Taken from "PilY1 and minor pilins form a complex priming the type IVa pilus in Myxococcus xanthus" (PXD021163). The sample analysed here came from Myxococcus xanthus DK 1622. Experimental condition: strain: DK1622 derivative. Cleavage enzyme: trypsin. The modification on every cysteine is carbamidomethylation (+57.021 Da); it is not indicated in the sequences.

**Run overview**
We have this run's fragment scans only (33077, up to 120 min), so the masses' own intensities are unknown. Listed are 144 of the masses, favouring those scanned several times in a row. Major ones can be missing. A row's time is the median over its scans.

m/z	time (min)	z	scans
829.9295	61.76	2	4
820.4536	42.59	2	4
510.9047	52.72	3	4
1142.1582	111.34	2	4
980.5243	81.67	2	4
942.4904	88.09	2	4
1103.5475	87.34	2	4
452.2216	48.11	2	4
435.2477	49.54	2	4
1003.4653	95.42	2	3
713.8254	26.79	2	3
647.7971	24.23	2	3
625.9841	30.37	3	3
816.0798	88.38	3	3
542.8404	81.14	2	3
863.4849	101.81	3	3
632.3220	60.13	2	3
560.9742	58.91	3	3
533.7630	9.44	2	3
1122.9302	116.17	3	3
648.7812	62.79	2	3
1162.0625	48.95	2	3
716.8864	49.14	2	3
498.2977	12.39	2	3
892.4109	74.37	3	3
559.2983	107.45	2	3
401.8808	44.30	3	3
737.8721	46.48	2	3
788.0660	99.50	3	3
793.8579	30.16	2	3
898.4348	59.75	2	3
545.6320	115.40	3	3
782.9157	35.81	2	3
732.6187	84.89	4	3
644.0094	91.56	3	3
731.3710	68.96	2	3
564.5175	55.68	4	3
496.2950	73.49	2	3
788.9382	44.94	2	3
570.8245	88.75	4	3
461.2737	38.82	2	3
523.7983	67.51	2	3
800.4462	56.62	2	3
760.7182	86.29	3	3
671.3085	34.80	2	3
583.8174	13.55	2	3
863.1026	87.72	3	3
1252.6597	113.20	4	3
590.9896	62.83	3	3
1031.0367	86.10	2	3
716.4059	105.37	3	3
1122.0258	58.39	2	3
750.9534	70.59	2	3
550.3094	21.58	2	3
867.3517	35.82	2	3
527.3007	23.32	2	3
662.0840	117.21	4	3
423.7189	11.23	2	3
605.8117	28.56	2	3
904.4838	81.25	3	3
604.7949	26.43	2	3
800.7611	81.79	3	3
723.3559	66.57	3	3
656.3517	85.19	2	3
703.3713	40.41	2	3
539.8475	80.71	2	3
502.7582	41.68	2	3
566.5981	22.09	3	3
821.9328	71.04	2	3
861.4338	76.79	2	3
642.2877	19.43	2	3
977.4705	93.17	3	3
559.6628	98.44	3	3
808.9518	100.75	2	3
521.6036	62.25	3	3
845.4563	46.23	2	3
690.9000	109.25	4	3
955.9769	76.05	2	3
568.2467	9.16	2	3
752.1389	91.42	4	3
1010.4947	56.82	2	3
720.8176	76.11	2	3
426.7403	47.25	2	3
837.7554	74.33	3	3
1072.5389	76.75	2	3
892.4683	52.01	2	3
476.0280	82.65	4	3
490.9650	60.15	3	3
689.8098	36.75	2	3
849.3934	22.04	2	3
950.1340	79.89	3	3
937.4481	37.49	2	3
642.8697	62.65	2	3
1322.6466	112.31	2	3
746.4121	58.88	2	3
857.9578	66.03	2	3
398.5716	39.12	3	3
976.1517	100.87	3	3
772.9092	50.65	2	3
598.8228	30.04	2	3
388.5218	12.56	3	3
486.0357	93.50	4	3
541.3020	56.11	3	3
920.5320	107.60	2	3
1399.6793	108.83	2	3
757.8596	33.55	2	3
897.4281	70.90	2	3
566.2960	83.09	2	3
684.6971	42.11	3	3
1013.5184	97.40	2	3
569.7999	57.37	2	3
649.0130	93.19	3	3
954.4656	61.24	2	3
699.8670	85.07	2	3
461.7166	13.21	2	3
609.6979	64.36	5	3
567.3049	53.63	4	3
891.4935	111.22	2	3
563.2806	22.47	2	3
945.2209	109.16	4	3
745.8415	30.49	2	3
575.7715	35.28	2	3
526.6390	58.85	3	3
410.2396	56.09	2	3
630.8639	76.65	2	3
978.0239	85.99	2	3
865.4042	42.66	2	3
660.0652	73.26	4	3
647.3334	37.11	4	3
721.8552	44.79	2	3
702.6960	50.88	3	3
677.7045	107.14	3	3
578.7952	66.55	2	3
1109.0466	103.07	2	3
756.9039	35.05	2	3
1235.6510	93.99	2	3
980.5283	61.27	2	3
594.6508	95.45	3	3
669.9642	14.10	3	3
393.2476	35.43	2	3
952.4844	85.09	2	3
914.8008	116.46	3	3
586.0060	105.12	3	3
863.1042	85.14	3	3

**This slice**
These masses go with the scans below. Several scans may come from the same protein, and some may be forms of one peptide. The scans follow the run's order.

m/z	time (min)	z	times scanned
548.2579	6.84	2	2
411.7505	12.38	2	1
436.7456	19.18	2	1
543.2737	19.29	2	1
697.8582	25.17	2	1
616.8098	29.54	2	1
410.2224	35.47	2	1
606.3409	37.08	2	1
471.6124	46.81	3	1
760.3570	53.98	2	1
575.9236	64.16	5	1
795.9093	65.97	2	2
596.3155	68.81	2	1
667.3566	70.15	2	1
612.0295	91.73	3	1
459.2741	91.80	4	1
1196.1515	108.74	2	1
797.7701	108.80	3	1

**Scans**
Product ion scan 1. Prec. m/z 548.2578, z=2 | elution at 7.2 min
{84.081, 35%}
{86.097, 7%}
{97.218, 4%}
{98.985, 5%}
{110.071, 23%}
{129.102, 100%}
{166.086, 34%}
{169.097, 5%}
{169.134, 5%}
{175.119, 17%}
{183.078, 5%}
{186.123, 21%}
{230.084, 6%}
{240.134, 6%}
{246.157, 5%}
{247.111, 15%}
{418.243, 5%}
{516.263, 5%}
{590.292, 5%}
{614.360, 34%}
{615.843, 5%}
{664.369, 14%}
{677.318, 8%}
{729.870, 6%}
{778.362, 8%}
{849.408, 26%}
Peaks accounted for: 175.119 is y1, 246.157 is y2, 590.292 is y6, 677.318 is y7, 778.362 is y8, 849.408 is y9, 247.111 is b2, 516.263 is p-CH4SO++
Best match: VM(ox)ATSGASEAR (prob. 99%)
Source protein: histidine kinase (MXAN_3290, Q1D784)

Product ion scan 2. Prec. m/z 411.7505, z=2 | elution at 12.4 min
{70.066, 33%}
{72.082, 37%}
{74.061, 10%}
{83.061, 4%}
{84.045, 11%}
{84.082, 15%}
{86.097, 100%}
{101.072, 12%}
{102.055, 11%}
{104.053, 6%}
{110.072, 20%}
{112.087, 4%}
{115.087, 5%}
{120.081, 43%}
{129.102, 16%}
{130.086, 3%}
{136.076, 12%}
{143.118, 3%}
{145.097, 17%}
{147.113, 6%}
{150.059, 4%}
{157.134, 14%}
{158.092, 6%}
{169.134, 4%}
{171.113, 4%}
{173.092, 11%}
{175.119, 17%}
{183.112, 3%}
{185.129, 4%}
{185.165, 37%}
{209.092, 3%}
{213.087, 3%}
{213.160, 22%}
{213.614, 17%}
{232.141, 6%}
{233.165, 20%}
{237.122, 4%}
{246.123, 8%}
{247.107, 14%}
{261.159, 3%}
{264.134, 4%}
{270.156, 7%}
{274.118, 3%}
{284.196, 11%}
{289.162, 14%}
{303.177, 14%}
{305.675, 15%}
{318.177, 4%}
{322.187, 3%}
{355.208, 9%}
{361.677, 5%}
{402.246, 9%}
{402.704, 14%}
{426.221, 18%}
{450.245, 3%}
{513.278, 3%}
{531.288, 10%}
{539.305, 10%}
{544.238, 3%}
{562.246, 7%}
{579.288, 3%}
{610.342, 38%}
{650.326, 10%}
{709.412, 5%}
Peaks accounted for: 175.119 is y1, 232.141 is y2, 289.162 is y3, 426.221 is y4, 213.614 is y4++, 539.305 is y5, 270.156 is y5++, 610.342 is y6, 305.675 is y6++, 709.412 is y7, 355.208 is y7++, 213.160 is b2, 284.196 is b3, 158.092 is y1-NH3, 185.165 is a2, 143.118 is int VA-CO, 157.134 is int AL-CO, 171.113 is int VA, 185.129 is int AL, 322.187 is int ALH, 72.082 is V immonium, 86.097 is L/I immonium, 110.072 is H immonium, 112.087 is R-NH3 immonium
Best match: IVALHGGR (prob. 99%)
Source protein: histidine kinase (MXAN_3290, Q1D784)

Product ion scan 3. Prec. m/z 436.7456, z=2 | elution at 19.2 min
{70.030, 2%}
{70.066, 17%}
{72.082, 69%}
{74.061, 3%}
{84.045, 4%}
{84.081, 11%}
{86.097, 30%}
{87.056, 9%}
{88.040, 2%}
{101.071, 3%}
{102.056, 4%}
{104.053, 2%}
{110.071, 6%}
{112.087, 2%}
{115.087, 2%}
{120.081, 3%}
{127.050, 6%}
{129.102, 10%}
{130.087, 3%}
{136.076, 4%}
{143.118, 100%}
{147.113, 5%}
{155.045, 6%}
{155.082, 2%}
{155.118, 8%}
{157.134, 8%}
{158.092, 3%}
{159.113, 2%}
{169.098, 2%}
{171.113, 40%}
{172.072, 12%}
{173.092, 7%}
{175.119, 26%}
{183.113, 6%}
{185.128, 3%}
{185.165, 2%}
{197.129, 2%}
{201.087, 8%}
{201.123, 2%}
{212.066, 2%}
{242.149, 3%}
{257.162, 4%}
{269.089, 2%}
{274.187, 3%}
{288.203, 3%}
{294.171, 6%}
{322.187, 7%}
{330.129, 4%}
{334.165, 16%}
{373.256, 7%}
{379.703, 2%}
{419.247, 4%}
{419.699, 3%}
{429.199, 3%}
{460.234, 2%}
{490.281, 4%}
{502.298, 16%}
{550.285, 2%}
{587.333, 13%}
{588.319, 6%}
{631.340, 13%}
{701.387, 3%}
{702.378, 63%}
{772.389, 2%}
Peaks accounted for: 175.119 is y1, 274.187 is y2, 373.256 is y3, 502.298 is y4, 631.340 is y5, 702.378 is y6, 171.113 is b2, 242.149 is b3, 158.092 is y1-NH3, 257.162 is y2-NH3, 143.118 is a2, 173.092 is int AE-CO, 201.087 is int AE, 330.129 is int AEE, 429.199 is int VAEE, 72.082 is V immonium, 84.045 is E-H2O immonium, 102.056 is E immonium, 112.087 is R-NH3 immonium
Best match: AVAEEVVR (prob. 99%)
Source protein: histidine kinase (MXAN_3290, Q1D784)

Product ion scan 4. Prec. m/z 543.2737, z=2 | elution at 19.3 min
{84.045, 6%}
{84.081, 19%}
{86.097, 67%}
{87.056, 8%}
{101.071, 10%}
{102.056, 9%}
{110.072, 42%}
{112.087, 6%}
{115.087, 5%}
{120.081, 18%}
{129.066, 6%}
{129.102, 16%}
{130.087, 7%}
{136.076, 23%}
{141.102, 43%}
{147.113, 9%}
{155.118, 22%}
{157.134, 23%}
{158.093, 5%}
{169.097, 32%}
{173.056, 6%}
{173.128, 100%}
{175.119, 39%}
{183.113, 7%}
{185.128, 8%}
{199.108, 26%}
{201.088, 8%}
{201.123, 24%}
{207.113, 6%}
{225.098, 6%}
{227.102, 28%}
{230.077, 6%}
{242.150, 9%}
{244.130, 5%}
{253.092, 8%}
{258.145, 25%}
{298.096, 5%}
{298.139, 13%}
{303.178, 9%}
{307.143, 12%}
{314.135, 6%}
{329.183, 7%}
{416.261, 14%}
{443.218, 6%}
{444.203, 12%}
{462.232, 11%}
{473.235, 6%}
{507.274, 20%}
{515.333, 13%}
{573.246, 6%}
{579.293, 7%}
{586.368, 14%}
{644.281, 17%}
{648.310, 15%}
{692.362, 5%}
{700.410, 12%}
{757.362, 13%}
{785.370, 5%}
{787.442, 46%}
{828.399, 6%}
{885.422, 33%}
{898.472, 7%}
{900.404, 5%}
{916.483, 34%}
Peaks accounted for: 147.113 is y1, 307.143 is y2, 444.203 is y3, 573.246 is y4, 644.281 is y5, 757.362 is y6, 828.399 is y7, 885.422 is y8, 443.218 is y8++, 201.123 is b2, 258.145 is b3, 329.183 is b4, 129.102 is y1-H2O, 130.087 is y1-NH3, 314.135 is y5-NH3++, 183.113 is b2-H2O, 173.128 is a2, 242.150 is int LGA, 84.045 is E-H2O immonium, 84.081 is K-NH3 immonium, 86.097 is L/I immonium, 102.056 is E immonium, 110.072 is H immonium
Best match: SLGALAEHCK (prob. 99%)
Source protein: histidine kinase (MXAN_3290, Q1D784)
Likely interfering peptide: APESNAVLQR/2 at m/z 542.79, with 169.097 is b2, 175.119 is y1, 298.139 is b3, 303.178 is y2, 416.261 is y3, 515.333 is y4, 586.368 is y5, 700.410 is y6, 787.442 is y7, 916.483 is y8

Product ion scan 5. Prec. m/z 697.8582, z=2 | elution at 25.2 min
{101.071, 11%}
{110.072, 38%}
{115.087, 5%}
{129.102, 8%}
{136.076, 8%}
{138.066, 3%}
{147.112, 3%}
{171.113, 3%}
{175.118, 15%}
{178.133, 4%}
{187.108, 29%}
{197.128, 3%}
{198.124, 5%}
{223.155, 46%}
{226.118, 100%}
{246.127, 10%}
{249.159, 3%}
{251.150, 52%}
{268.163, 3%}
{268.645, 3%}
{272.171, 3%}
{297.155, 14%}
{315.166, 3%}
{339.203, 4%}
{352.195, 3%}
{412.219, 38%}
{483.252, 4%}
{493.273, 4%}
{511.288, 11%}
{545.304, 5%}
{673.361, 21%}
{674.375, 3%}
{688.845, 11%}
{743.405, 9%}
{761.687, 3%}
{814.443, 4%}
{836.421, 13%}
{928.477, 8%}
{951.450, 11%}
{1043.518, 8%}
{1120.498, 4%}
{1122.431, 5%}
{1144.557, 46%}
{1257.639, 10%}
Peaks accounted for: 175.118 is y1, 743.405 is y7, 814.443 is y8, 928.477 is y9, 1043.518 is y10, 1144.557 is y11, 1257.639 is y12, 251.150 is b2, 352.195 is b3, 223.155 is a2, 688.845 is p-H2O++, 226.118 is int AGP, 110.072 is H immonium
Best match: HLTDNAGPTEALR (prob. 99%)
Source protein: histidine kinase (MXAN_3290, Q1D784)

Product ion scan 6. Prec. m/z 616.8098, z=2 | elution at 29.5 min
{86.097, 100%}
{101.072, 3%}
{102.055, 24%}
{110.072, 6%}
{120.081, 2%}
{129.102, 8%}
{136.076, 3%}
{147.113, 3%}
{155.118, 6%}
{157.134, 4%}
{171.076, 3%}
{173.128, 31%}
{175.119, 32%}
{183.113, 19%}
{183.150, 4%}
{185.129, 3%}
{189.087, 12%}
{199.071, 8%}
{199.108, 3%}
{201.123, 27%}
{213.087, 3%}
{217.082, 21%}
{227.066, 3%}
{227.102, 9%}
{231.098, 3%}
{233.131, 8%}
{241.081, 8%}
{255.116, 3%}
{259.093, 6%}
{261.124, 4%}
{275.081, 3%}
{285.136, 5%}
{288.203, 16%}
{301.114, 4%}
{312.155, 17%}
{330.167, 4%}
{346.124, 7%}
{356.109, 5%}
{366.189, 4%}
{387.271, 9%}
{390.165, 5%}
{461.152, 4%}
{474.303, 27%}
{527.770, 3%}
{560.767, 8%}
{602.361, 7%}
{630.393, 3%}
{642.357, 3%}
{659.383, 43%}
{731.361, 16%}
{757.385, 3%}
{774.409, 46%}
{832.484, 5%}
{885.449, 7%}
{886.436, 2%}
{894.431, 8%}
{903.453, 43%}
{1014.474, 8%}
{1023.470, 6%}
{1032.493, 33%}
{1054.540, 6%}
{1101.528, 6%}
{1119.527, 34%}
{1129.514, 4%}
Peaks accounted for: 175.119 is y1, 288.203 is y2, 387.271 is y3, 474.303 is y4, 602.361 is y5, 659.383 is y6, 774.409 is y7, 903.453 is y8, 1032.493 is y9, 1119.527 is y10, 201.123 is b2, 330.167 is b3, 642.357 is y6-NH3, 757.385 is y7-NH3, 885.449 is y8-H2O, 183.113 is b2-H2O, 312.155 is b3-H2O, 173.128 is a2, 189.087 is int SE-CO, 199.071 is int SE-H2O, 217.082 is int SE, 231.098 is int EE-CO, 241.081 is int EE-H2O, 259.093 is int EE, 301.114 is int DGQ, 346.124 is int SEE, 461.152 is int SEED, 86.097 is L/I immonium, 101.072 is Q immonium, 102.055 is E immonium
Best match: LSEEDGQSVLR (prob. 99%)
Source protein: histidine kinase (MXAN_3290, Q1D784)

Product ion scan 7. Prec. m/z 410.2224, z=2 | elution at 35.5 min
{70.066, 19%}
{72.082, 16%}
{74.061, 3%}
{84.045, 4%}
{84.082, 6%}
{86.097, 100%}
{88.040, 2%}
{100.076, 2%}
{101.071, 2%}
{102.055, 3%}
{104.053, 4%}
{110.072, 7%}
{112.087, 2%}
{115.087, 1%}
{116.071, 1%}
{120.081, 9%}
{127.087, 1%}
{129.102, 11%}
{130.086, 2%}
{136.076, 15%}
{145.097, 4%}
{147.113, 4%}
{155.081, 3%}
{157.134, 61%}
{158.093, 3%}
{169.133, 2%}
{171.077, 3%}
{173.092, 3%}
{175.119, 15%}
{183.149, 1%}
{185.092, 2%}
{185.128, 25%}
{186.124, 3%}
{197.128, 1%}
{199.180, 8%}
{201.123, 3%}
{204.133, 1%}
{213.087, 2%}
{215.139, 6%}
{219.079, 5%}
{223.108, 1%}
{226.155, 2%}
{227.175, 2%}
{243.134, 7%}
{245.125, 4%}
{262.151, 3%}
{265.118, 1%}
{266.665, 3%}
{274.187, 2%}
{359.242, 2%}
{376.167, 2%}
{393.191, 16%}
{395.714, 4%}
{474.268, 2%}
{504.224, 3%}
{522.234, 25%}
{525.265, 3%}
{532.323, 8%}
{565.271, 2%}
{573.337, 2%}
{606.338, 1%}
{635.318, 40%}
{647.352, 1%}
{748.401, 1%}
Peaks accounted for: 175.119 is y1, 262.151 is y2, 393.191 is y3, 522.234 is y4, 635.318 is y5, 748.401 is y6, 185.128 is b2, 158.093 is y1-NH3, 245.125 is y2-NH3, 376.167 is y3-NH3, 504.224 is y4-H2O, 157.134 is a2, 199.180 is int LL-CO, 215.139 is int LE-CO, 219.079 is int MS, 227.175 is int LL, 243.134 is int LE, 84.045 is E-H2O immonium, 86.097 is L/I immonium, 102.055 is E immonium, 104.053 is M immonium, 112.087 is R-NH3 immonium
Best match: ALLEMSR (prob. 99%)
Source protein: histidine kinase (MXAN_3290, Q1D784)

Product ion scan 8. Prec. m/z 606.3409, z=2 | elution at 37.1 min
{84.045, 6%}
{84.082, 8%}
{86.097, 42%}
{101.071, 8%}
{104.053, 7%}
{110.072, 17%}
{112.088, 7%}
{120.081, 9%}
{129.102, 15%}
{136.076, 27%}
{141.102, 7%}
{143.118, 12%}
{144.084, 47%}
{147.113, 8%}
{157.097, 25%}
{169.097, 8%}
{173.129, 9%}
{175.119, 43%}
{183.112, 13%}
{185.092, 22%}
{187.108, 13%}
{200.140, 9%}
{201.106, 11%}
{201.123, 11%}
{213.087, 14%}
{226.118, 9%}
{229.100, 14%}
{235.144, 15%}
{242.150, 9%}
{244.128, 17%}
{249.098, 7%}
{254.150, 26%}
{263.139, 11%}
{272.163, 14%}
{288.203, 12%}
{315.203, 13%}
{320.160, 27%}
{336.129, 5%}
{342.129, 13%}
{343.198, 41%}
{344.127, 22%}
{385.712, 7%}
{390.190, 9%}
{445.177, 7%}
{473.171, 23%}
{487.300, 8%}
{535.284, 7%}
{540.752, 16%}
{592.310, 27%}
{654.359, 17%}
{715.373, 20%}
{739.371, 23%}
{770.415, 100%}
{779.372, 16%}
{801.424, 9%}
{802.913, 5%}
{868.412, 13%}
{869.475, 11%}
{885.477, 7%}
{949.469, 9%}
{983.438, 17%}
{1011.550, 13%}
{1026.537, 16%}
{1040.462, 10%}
Peaks accounted for: 175.119 is y1, 487.300 is y5, 770.415 is y8, 385.712 is y8++, 1011.550 is y11, 201.123 is b2, 272.163 is b3, 343.198 is b4, 183.112 is b2-H2O, 254.150 is b3-H2O, 173.129 is a2, 315.203 is a4, 226.118 is int TAA-H2O, 242.150 is int AAV, 244.128 is int TAA, 84.045 is E-H2O immonium, 112.088 is R-NH3 immonium
Best match: VTAAVPGEGVVGR (prob. 99%)
Source protein: histidine kinase (MXAN_3290, Q1D784)

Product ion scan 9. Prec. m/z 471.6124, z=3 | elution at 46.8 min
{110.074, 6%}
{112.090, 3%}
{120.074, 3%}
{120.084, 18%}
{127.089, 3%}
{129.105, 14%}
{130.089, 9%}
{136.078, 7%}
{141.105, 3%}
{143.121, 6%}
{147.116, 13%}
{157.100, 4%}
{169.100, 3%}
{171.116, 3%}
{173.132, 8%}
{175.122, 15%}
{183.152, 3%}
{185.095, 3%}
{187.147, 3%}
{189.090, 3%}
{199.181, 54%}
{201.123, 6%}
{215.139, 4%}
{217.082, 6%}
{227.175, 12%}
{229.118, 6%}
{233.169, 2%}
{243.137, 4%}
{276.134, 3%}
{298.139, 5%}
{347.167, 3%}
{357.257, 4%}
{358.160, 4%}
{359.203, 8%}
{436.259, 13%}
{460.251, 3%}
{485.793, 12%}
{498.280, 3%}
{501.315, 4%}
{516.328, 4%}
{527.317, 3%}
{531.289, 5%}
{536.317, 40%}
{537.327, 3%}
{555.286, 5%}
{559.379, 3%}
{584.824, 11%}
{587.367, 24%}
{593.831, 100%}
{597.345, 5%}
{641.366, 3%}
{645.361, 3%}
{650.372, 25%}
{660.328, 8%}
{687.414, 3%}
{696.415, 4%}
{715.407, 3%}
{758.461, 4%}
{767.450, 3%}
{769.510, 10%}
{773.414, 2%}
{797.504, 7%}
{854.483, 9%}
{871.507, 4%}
Peaks accounted for: 359.203 is y3, 871.507 is y8, 436.259 is y8++, 485.793 is y9++, 536.317 is y10++, 593.831 is y11++, 650.372 is y12++, 227.175 is b2, 498.280 is y4-NH3, 597.345 is y5-NH3, 696.415 is y6-NH3, 767.450 is y7-NH3, 854.483 is y8-NH3, 527.317 is y10-H2O++, 584.824 is y11-H2O++, 641.366 is y12-H2O++, 199.181 is a2, 201.123 is int TV, 217.082 is int DT, 229.118 is int LD
Best match: LLDTVSAVVRPSR (prob. 99%)
Source protein: histidine kinase (MXAN_3290, Q1D784)

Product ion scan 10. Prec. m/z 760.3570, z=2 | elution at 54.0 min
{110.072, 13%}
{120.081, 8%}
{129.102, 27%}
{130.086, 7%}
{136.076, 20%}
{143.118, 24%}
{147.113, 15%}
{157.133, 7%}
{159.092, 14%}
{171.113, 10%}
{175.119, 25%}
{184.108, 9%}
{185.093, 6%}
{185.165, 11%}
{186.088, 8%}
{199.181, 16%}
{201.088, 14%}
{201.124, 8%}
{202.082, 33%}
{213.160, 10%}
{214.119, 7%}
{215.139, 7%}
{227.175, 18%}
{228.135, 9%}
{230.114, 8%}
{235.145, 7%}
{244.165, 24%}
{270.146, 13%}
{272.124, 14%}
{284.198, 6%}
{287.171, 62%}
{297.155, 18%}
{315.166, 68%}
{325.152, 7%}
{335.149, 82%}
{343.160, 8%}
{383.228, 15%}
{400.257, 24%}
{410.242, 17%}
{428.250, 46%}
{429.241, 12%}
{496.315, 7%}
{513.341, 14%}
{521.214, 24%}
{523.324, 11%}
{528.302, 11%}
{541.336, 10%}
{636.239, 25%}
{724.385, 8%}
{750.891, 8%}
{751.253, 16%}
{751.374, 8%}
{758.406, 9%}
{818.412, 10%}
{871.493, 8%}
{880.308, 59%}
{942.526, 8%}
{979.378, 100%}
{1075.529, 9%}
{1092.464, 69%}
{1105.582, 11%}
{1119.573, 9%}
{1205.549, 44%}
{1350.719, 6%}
Peaks accounted for: 175.119 is y1, 335.149 is y2, 521.214 is y4, 636.239 is y5, 880.308 is y7, 979.378 is y8, 1092.464 is y9, 1205.549 is y10, 202.082 is b3, 315.166 is b4, 428.250 is b5, 541.336 is b6, 297.155 is b4-H2O, 410.242 is b5-H2O, 523.324 is b6-H2O, 287.171 is a4, 400.257 is a5, 513.341 is a6, 143.118 is int GI-CO, 171.113 is int GI, 185.165 is int LV-CO, 199.181 is int IL-CO, 213.160 is int LV, 227.175 is int IL, 228.135 is int GGI, 284.198 is int GIL
Best match: SGGILLVEDDADCR (prob. 99%)
Source protein: histidine kinase (MXAN_3290, Q1D784)

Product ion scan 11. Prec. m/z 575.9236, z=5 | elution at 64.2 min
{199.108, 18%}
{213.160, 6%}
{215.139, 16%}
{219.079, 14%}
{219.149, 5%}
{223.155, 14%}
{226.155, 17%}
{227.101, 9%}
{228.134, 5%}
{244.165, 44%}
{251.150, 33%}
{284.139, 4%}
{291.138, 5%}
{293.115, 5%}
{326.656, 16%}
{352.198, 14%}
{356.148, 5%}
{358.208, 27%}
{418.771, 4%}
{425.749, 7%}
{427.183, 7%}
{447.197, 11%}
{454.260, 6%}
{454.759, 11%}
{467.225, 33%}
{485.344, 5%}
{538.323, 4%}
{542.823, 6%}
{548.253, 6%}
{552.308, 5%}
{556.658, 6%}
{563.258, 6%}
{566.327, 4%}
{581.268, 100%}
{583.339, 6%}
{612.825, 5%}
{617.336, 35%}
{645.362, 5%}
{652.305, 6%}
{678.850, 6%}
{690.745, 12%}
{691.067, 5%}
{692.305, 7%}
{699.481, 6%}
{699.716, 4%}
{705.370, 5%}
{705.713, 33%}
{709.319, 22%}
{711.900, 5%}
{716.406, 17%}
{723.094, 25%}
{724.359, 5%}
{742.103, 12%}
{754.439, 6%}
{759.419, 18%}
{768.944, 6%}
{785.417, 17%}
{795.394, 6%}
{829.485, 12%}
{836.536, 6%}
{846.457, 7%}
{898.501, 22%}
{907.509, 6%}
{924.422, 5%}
Peaks accounted for: 244.165 is y2, 485.344 is y4, 699.481 is y6, 836.536 is y7, 418.771 is y7++, 690.745 is y18+++, 723.094 is y19+++, 742.103 is y20+++, 251.150 is b2, 352.198 is b3, 467.225 is b4, 581.268 is b5, 291.138 is b5++, 652.305 is b6, 326.656 is b6++, 226.155 is y2-H2O, 563.258 is b5-H2O, 692.305 is b7-NH3, 223.155 is a2, 199.108 is int PT, 215.139 is int LT
Best match: HLTDNAGPTEALRAHLQTIHTLLKPK (prob. 90%)
Source protein: histidine kinase (MXAN_3290, Q1D784)

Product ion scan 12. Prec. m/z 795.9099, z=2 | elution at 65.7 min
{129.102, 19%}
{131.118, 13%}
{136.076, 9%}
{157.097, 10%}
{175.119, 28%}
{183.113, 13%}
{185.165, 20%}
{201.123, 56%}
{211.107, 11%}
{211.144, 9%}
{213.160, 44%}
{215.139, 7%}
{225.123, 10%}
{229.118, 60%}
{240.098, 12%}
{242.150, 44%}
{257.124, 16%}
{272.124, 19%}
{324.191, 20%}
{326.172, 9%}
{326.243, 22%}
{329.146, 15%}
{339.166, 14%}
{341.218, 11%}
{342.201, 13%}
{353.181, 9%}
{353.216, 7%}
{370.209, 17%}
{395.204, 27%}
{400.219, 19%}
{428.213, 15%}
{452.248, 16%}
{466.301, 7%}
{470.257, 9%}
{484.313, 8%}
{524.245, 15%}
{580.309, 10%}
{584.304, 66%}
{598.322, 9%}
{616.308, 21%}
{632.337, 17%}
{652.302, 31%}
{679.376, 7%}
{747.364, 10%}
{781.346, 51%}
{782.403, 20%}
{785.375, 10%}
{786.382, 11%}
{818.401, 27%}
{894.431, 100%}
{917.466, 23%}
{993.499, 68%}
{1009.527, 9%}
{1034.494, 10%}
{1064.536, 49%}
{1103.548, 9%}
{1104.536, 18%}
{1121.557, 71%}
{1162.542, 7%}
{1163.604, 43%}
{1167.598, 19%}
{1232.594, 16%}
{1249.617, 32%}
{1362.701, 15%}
Peaks accounted for: 175.119 is y1, 395.204 is y3, 524.245 is y4, 652.302 is y5, 781.346 is y6, 894.431 is y7, 993.499 is y8, 1121.557 is y9, 1249.617 is y10, 1362.701 is y11, 229.118 is b2, 342.201 is b3, 470.257 is b4, 598.322 is b5, 1103.548 is y9-H2O, 1104.536 is y9-NH3, 1232.594 is y10-NH3, 616.308 is y10-H2O++, 211.107 is b2-H2O, 324.191 is b3-H2O, 452.248 is b4-H2O, 580.309 is b5-H2O, 679.376 is b6-H2O, 201.123 is a2, 185.165 is int VL-CO, 213.160 is int VL, 242.150 is int LQ, 257.124 is int QQ, 341.218 is int VLQ, 370.209 is int LQQ, 136.076 is Y immonium
Best match: EVLQQVLEQEGYR (prob. 99%)
Source protein: histidine kinase (MXAN_3290, Q1D784)
Likely interfering peptide: GVDGVVFVADSQIER/2 at m/z 795.91, with 157.097 is b2, 272.124 is b3, 329.146 is b4, 428.213 is b5, 632.337 is y5, 747.364 is y6, 818.401 is y7, 917.466 is y8, 1064.536 is y9, 1163.604 is y10

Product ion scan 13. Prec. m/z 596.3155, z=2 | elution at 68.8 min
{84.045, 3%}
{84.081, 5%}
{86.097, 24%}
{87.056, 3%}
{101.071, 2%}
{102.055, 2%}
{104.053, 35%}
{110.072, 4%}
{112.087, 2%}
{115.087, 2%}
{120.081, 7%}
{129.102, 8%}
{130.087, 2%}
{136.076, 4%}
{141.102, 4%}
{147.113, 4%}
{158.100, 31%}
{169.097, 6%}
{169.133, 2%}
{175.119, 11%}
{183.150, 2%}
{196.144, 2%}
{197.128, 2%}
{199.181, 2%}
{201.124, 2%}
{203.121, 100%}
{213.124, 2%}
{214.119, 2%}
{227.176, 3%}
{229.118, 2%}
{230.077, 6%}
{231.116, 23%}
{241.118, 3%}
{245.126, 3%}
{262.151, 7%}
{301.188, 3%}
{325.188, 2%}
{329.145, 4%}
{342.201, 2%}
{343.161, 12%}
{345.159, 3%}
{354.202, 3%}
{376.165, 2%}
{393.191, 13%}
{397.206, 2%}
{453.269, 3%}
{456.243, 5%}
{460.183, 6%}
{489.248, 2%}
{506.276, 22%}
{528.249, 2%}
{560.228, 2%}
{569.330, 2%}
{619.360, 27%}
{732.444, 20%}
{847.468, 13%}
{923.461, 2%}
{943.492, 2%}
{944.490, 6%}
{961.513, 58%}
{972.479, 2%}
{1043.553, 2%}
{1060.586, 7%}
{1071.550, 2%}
Peaks accounted for: 175.119 is y1, 262.151 is y2, 393.191 is y3, 506.276 is y4, 619.360 is y5, 732.444 is y6, 847.468 is y7, 961.513 is y8, 1060.586 is y9, 231.116 is b2, 345.159 is b3, 460.183 is b4, 245.126 is y2-NH3, 376.165 is y3-NH3, 489.248 is y4-NH3, 944.490 is y8-NH3, 1043.553 is y9-NH3, 203.121 is a2, 199.181 is int LL-CO, 201.124 is int DL-CO, 214.119 is int VN, 227.176 is int LL, 229.118 is int DL, 230.077 is int ND, 329.145 is int VND, 342.201 is int DLL, 343.161 is int NDL, 456.243 is int NDLL, 86.097 is L/I immonium, 87.056 is N immonium, 104.053 is M immonium, 112.087 is R-NH3 immonium
Best match: MVNDLLLMSR (prob. 99%)
Source protein: histidine kinase (MXAN_3290, Q1D784)

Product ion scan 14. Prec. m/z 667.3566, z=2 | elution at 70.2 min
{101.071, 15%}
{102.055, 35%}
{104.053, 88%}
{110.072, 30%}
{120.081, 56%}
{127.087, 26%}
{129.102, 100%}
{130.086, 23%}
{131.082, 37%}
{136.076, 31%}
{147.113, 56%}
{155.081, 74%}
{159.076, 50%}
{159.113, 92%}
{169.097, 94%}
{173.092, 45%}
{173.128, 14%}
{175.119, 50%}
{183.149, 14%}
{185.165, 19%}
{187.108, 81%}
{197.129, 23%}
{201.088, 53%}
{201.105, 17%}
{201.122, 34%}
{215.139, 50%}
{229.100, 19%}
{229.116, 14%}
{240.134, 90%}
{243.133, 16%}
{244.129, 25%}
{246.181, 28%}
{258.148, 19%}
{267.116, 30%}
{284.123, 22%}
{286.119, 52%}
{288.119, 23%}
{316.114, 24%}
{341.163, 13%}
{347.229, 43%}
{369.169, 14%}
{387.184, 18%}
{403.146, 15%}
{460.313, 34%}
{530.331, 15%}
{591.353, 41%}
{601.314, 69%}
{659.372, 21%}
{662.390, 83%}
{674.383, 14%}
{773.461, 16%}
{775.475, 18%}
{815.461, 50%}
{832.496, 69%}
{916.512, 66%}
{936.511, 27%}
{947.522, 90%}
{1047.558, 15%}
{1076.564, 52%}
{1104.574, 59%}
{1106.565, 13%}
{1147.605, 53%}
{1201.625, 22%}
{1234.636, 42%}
Peaks accounted for: 147.113 is y1, 246.181 is y2, 347.229 is y3, 460.313 is y4, 591.353 is y5, 662.390 is y6, 775.475 is y7, 832.496 is y8, 947.522 is y9, 1076.564 is y10, 1147.605 is y11, 1234.636 is y12, 187.108 is b2, 258.148 is b3, 387.184 is b4, 129.102 is y1-H2O, 130.086 is y1-NH3, 815.461 is y8-NH3, 169.097 is b2-H2O, 240.134 is b3-H2O, 159.113 is a2, 131.082 is int SA-CO, 159.076 is int SA, 173.092 is int AE-CO, 173.128 is int TV-CO, 197.129 is int LT-H2O, 201.088 is int AE, 201.122 is int TV, 215.139 is int LT, 288.119 is int SAE, 316.114 is int AED, 403.146 is int SAED, 102.055 is E immonium, 104.053 is M immonium
Best match: VSAEDGLAMLTVK (prob. 99%)
Source protein: histidine kinase (MXAN_3290, Q1D784)
Likely interfering peptide: MPGMTGVELLER/2 at m/z 666.84, with 175.119 is y1, 229.100 is b2, 530.331 is y4, 659.372 is y5, 916.512 is y8, 1104.574 is y10, 1201.625 is y11

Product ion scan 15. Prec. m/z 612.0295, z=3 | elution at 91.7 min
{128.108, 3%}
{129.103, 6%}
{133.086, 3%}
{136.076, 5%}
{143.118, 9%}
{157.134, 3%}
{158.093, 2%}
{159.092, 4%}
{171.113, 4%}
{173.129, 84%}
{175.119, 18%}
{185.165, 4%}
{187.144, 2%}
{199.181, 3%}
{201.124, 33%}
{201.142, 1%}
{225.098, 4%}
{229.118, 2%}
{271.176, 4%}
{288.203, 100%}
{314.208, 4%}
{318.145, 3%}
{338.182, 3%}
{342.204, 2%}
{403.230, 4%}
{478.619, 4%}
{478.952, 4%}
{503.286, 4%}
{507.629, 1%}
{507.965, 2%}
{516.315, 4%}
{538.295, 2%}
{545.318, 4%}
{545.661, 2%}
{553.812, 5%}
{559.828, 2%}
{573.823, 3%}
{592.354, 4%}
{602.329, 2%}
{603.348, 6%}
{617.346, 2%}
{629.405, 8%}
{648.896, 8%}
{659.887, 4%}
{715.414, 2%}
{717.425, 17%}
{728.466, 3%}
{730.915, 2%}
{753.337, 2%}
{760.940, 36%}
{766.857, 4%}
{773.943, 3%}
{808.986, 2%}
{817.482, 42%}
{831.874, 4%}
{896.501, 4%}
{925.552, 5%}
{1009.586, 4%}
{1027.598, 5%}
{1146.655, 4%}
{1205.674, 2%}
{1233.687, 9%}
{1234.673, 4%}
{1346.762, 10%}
Peaks accounted for: 175.119 is y1, 288.203 is y2, 403.230 is y3, 516.315 is y4, 629.405 is y5, 728.466 is y6, 1027.598 is y9, 592.354 is y10++, 648.896 is y11++, 717.425 is y12++, 760.940 is y13++, 507.629 is y13+++, 817.482 is y14++, 201.124 is b2, 314.208 is b3, 538.295 is b5, 553.812 is b10++, 1205.674 is b11, 603.348 is b11++, 659.887 is b12++, 773.943 is b14++, 158.093 is y1-NH3, 271.176 is y2-NH3, 1009.586 is y9-H2O, 173.129 is a2, 225.098 is int SH, 229.118 is int LD, 338.182 is int LSH, 342.204 is int LLD, 507.965 is y13+++ 13C
Best match: SILSHIRPAMVLLDLR (prob. 99%)
Source protein: histidine kinase (MXAN_3290, Q1D784)

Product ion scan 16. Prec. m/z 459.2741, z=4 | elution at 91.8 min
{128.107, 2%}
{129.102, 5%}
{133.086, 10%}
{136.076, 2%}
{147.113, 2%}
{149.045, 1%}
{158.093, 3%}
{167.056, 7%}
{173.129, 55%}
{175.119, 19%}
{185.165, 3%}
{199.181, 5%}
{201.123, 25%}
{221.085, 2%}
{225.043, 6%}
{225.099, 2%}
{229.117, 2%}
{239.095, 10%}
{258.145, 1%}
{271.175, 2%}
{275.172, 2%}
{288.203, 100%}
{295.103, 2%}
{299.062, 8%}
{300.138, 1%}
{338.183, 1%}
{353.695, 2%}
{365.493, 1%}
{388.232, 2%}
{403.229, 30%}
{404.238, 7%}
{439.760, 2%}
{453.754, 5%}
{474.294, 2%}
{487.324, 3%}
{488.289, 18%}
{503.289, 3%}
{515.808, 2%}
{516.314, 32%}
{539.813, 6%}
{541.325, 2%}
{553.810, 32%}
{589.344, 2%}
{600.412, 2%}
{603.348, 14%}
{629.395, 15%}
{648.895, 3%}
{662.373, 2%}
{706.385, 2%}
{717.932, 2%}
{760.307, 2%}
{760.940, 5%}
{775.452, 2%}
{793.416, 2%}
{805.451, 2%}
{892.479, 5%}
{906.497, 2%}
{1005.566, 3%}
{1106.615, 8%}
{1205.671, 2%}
The same neutral mass as scan 15, in a different charge state and at about the same time. Shared peaks include that scan's b11++, y1, y2, y3, y4, y5, y11++ and y13++.
Peaks accounted for: 175.119 is y1, 288.203 is y2, 403.229 is y3, 516.314 is y4, 629.395 is y5, 648.895 is y11++, 760.940 is y13++, 201.123 is b2, 488.289 is b9++, 1106.615 is b10, 553.810 is b10++, 603.348 is b11++, 158.093 is y1-NH3, 271.175 is y2-NH3, 173.129 is a2, 225.099 is int SH, 229.117 is int LD, 300.138 is int PAM, 338.183 is int LSH
Best match: SILSHIRPAMVLLDLR (prob. 99%)
Source protein: histidine kinase (MXAN_3290, Q1D784)

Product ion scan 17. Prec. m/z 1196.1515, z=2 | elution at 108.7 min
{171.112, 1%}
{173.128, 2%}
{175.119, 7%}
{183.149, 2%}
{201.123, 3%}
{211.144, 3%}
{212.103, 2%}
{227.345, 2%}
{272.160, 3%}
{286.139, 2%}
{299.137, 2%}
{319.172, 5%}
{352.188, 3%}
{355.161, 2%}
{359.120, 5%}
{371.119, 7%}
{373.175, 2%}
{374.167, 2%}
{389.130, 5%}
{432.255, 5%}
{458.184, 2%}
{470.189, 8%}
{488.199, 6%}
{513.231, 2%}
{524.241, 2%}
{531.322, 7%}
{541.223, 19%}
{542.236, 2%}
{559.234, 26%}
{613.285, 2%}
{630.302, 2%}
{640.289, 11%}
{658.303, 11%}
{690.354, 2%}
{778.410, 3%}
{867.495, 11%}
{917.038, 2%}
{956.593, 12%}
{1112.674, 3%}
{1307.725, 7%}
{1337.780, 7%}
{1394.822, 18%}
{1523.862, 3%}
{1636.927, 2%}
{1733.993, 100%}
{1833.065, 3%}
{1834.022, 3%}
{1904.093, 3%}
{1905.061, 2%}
Peaks accounted for: 175.119 is y1, 319.172 is y3, 432.255 is y4, 531.322 is y5, 956.593 is y10, 1112.674 is y12, 1337.780 is y14, 1394.822 is y15, 1523.862 is y16, 1636.927 is y17, 1733.993 is y18, 867.495 is y18++, 1833.065 is y19, 917.038 is y19++, 1904.093 is y20, 389.130 is b4, 488.199 is b5, 559.234 is b6, 658.303 is b7, 371.119 is b4-H2O, 470.189 is b5-H2O, 541.223 is b6-H2O, 640.289 is b7-H2O, 171.112 is int VA, 173.128 is int TV-CO, 183.149 is int PL-CO, 201.123 is int TV, 211.144 is int PL, 272.160 is int TVA
Best match: DGDTVAVPLEGPQGVGGVLVVLGSR (prob. 99%)
Source protein: histidine kinase (MXAN_3290, Q1D784)

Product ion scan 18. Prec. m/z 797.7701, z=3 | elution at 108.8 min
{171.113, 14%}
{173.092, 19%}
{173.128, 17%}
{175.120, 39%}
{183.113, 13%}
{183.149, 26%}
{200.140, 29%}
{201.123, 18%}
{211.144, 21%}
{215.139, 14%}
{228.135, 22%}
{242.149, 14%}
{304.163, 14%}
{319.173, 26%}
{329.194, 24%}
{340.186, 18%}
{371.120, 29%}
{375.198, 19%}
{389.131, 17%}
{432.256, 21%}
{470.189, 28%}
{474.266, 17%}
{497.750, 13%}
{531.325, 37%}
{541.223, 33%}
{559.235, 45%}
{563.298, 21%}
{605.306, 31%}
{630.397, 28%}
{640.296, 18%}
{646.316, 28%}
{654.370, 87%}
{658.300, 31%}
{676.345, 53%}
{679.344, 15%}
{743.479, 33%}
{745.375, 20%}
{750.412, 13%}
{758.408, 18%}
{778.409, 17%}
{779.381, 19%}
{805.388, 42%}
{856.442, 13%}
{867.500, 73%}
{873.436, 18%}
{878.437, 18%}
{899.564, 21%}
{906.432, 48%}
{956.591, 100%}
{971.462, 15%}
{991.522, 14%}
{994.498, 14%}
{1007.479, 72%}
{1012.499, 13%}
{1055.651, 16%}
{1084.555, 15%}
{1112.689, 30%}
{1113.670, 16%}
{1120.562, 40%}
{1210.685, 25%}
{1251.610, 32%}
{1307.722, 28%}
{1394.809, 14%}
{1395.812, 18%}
Same neutral mass as scan 17, at another charge and at about the same time. Recurring here: scan 17's y1, y3, y4, y5, y10, y12, y15 and y18++.
Peaks accounted for: 175.120 is y1, 319.173 is y3, 432.256 is y4, 531.325 is y5, 630.397 is y6, 743.479 is y7, 899.564 is y9, 956.591 is y10, 1055.651 is y11, 1112.689 is y12, 1394.809 is y15, 867.500 is y18++, 389.131 is b4, 559.235 is b6, 658.300 is b7, 371.120 is b4-H2O, 470.189 is b5-H2O, 541.223 is b6-H2O, 640.296 is b7-H2O, 340.186 is int PLE, 1395.812 is y15 13C
Best match: DGDTVAVPLEGPQGVGGVLVVLGSR (prob. 99%)
Source protein: histidine kinase (MXAN_3290, Q1D784)

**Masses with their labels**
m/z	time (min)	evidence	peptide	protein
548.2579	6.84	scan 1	VM(ox)ATSGASEAR	histidine kinase (Q1D784)
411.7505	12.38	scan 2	IVALHGGR	histidine kinase (Q1D784)
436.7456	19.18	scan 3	AVAEEVVR	histidine kinase (Q1D784)
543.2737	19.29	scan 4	SLGALAEHCK	histidine kinase (Q1D784)
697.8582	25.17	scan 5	HLTDNAGPTEALR	histidine kinase (Q1D784)
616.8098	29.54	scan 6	LSEEDGQSVLR	histidine kinase (Q1D784)
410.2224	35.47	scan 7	ALLEMSR	histidine kinase (Q1D784)
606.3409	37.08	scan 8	VTAAVPGEGVVGR	histidine kinase (Q1D784)
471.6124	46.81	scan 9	LLDTVSAVVRPSR	histidine kinase (Q1D784)
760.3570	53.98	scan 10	SGGILLVEDDADCR	histidine kinase (Q1D784)
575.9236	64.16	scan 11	HLTDNAGPTEALRAHLQTIHTLLKPK	histidine kinase (Q1D784)
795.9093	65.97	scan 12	EVLQQVLEQEGYR	histidine kinase (Q1D784)
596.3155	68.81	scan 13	MVNDLLLMSR	histidine kinase (Q1D784)
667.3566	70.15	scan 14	VSAEDGLAMLTVK	histidine kinase (Q1D784)
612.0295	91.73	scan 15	SILSHIRPAMVLLDLR	histidine kinase (Q1D784)
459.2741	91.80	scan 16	SILSHIRPAMVLLDLR	histidine kinase (Q1D784)
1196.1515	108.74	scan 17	DGDTVAVPLEGPQGVGGVLVVLGSR	histidine kinase (Q1D784)
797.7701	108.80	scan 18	DGDTVAVPLEGPQGVGGVLVVLGSR	histidine kinase (Q1D784)

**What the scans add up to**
- Scans 1, 2, 3, 4, 5, 6, 7, 8, 9, 10, 11, 12, 13, 14, 15, 16, 17 and 18: 16 peptides of histidine kinase (MXAN_3290, Q1D784). These scans cover residues 9-41, 68-80, 90-114, 217-226, 243-260, 305-317, 358-365, 401-465 and 512-524 of its 530 residues.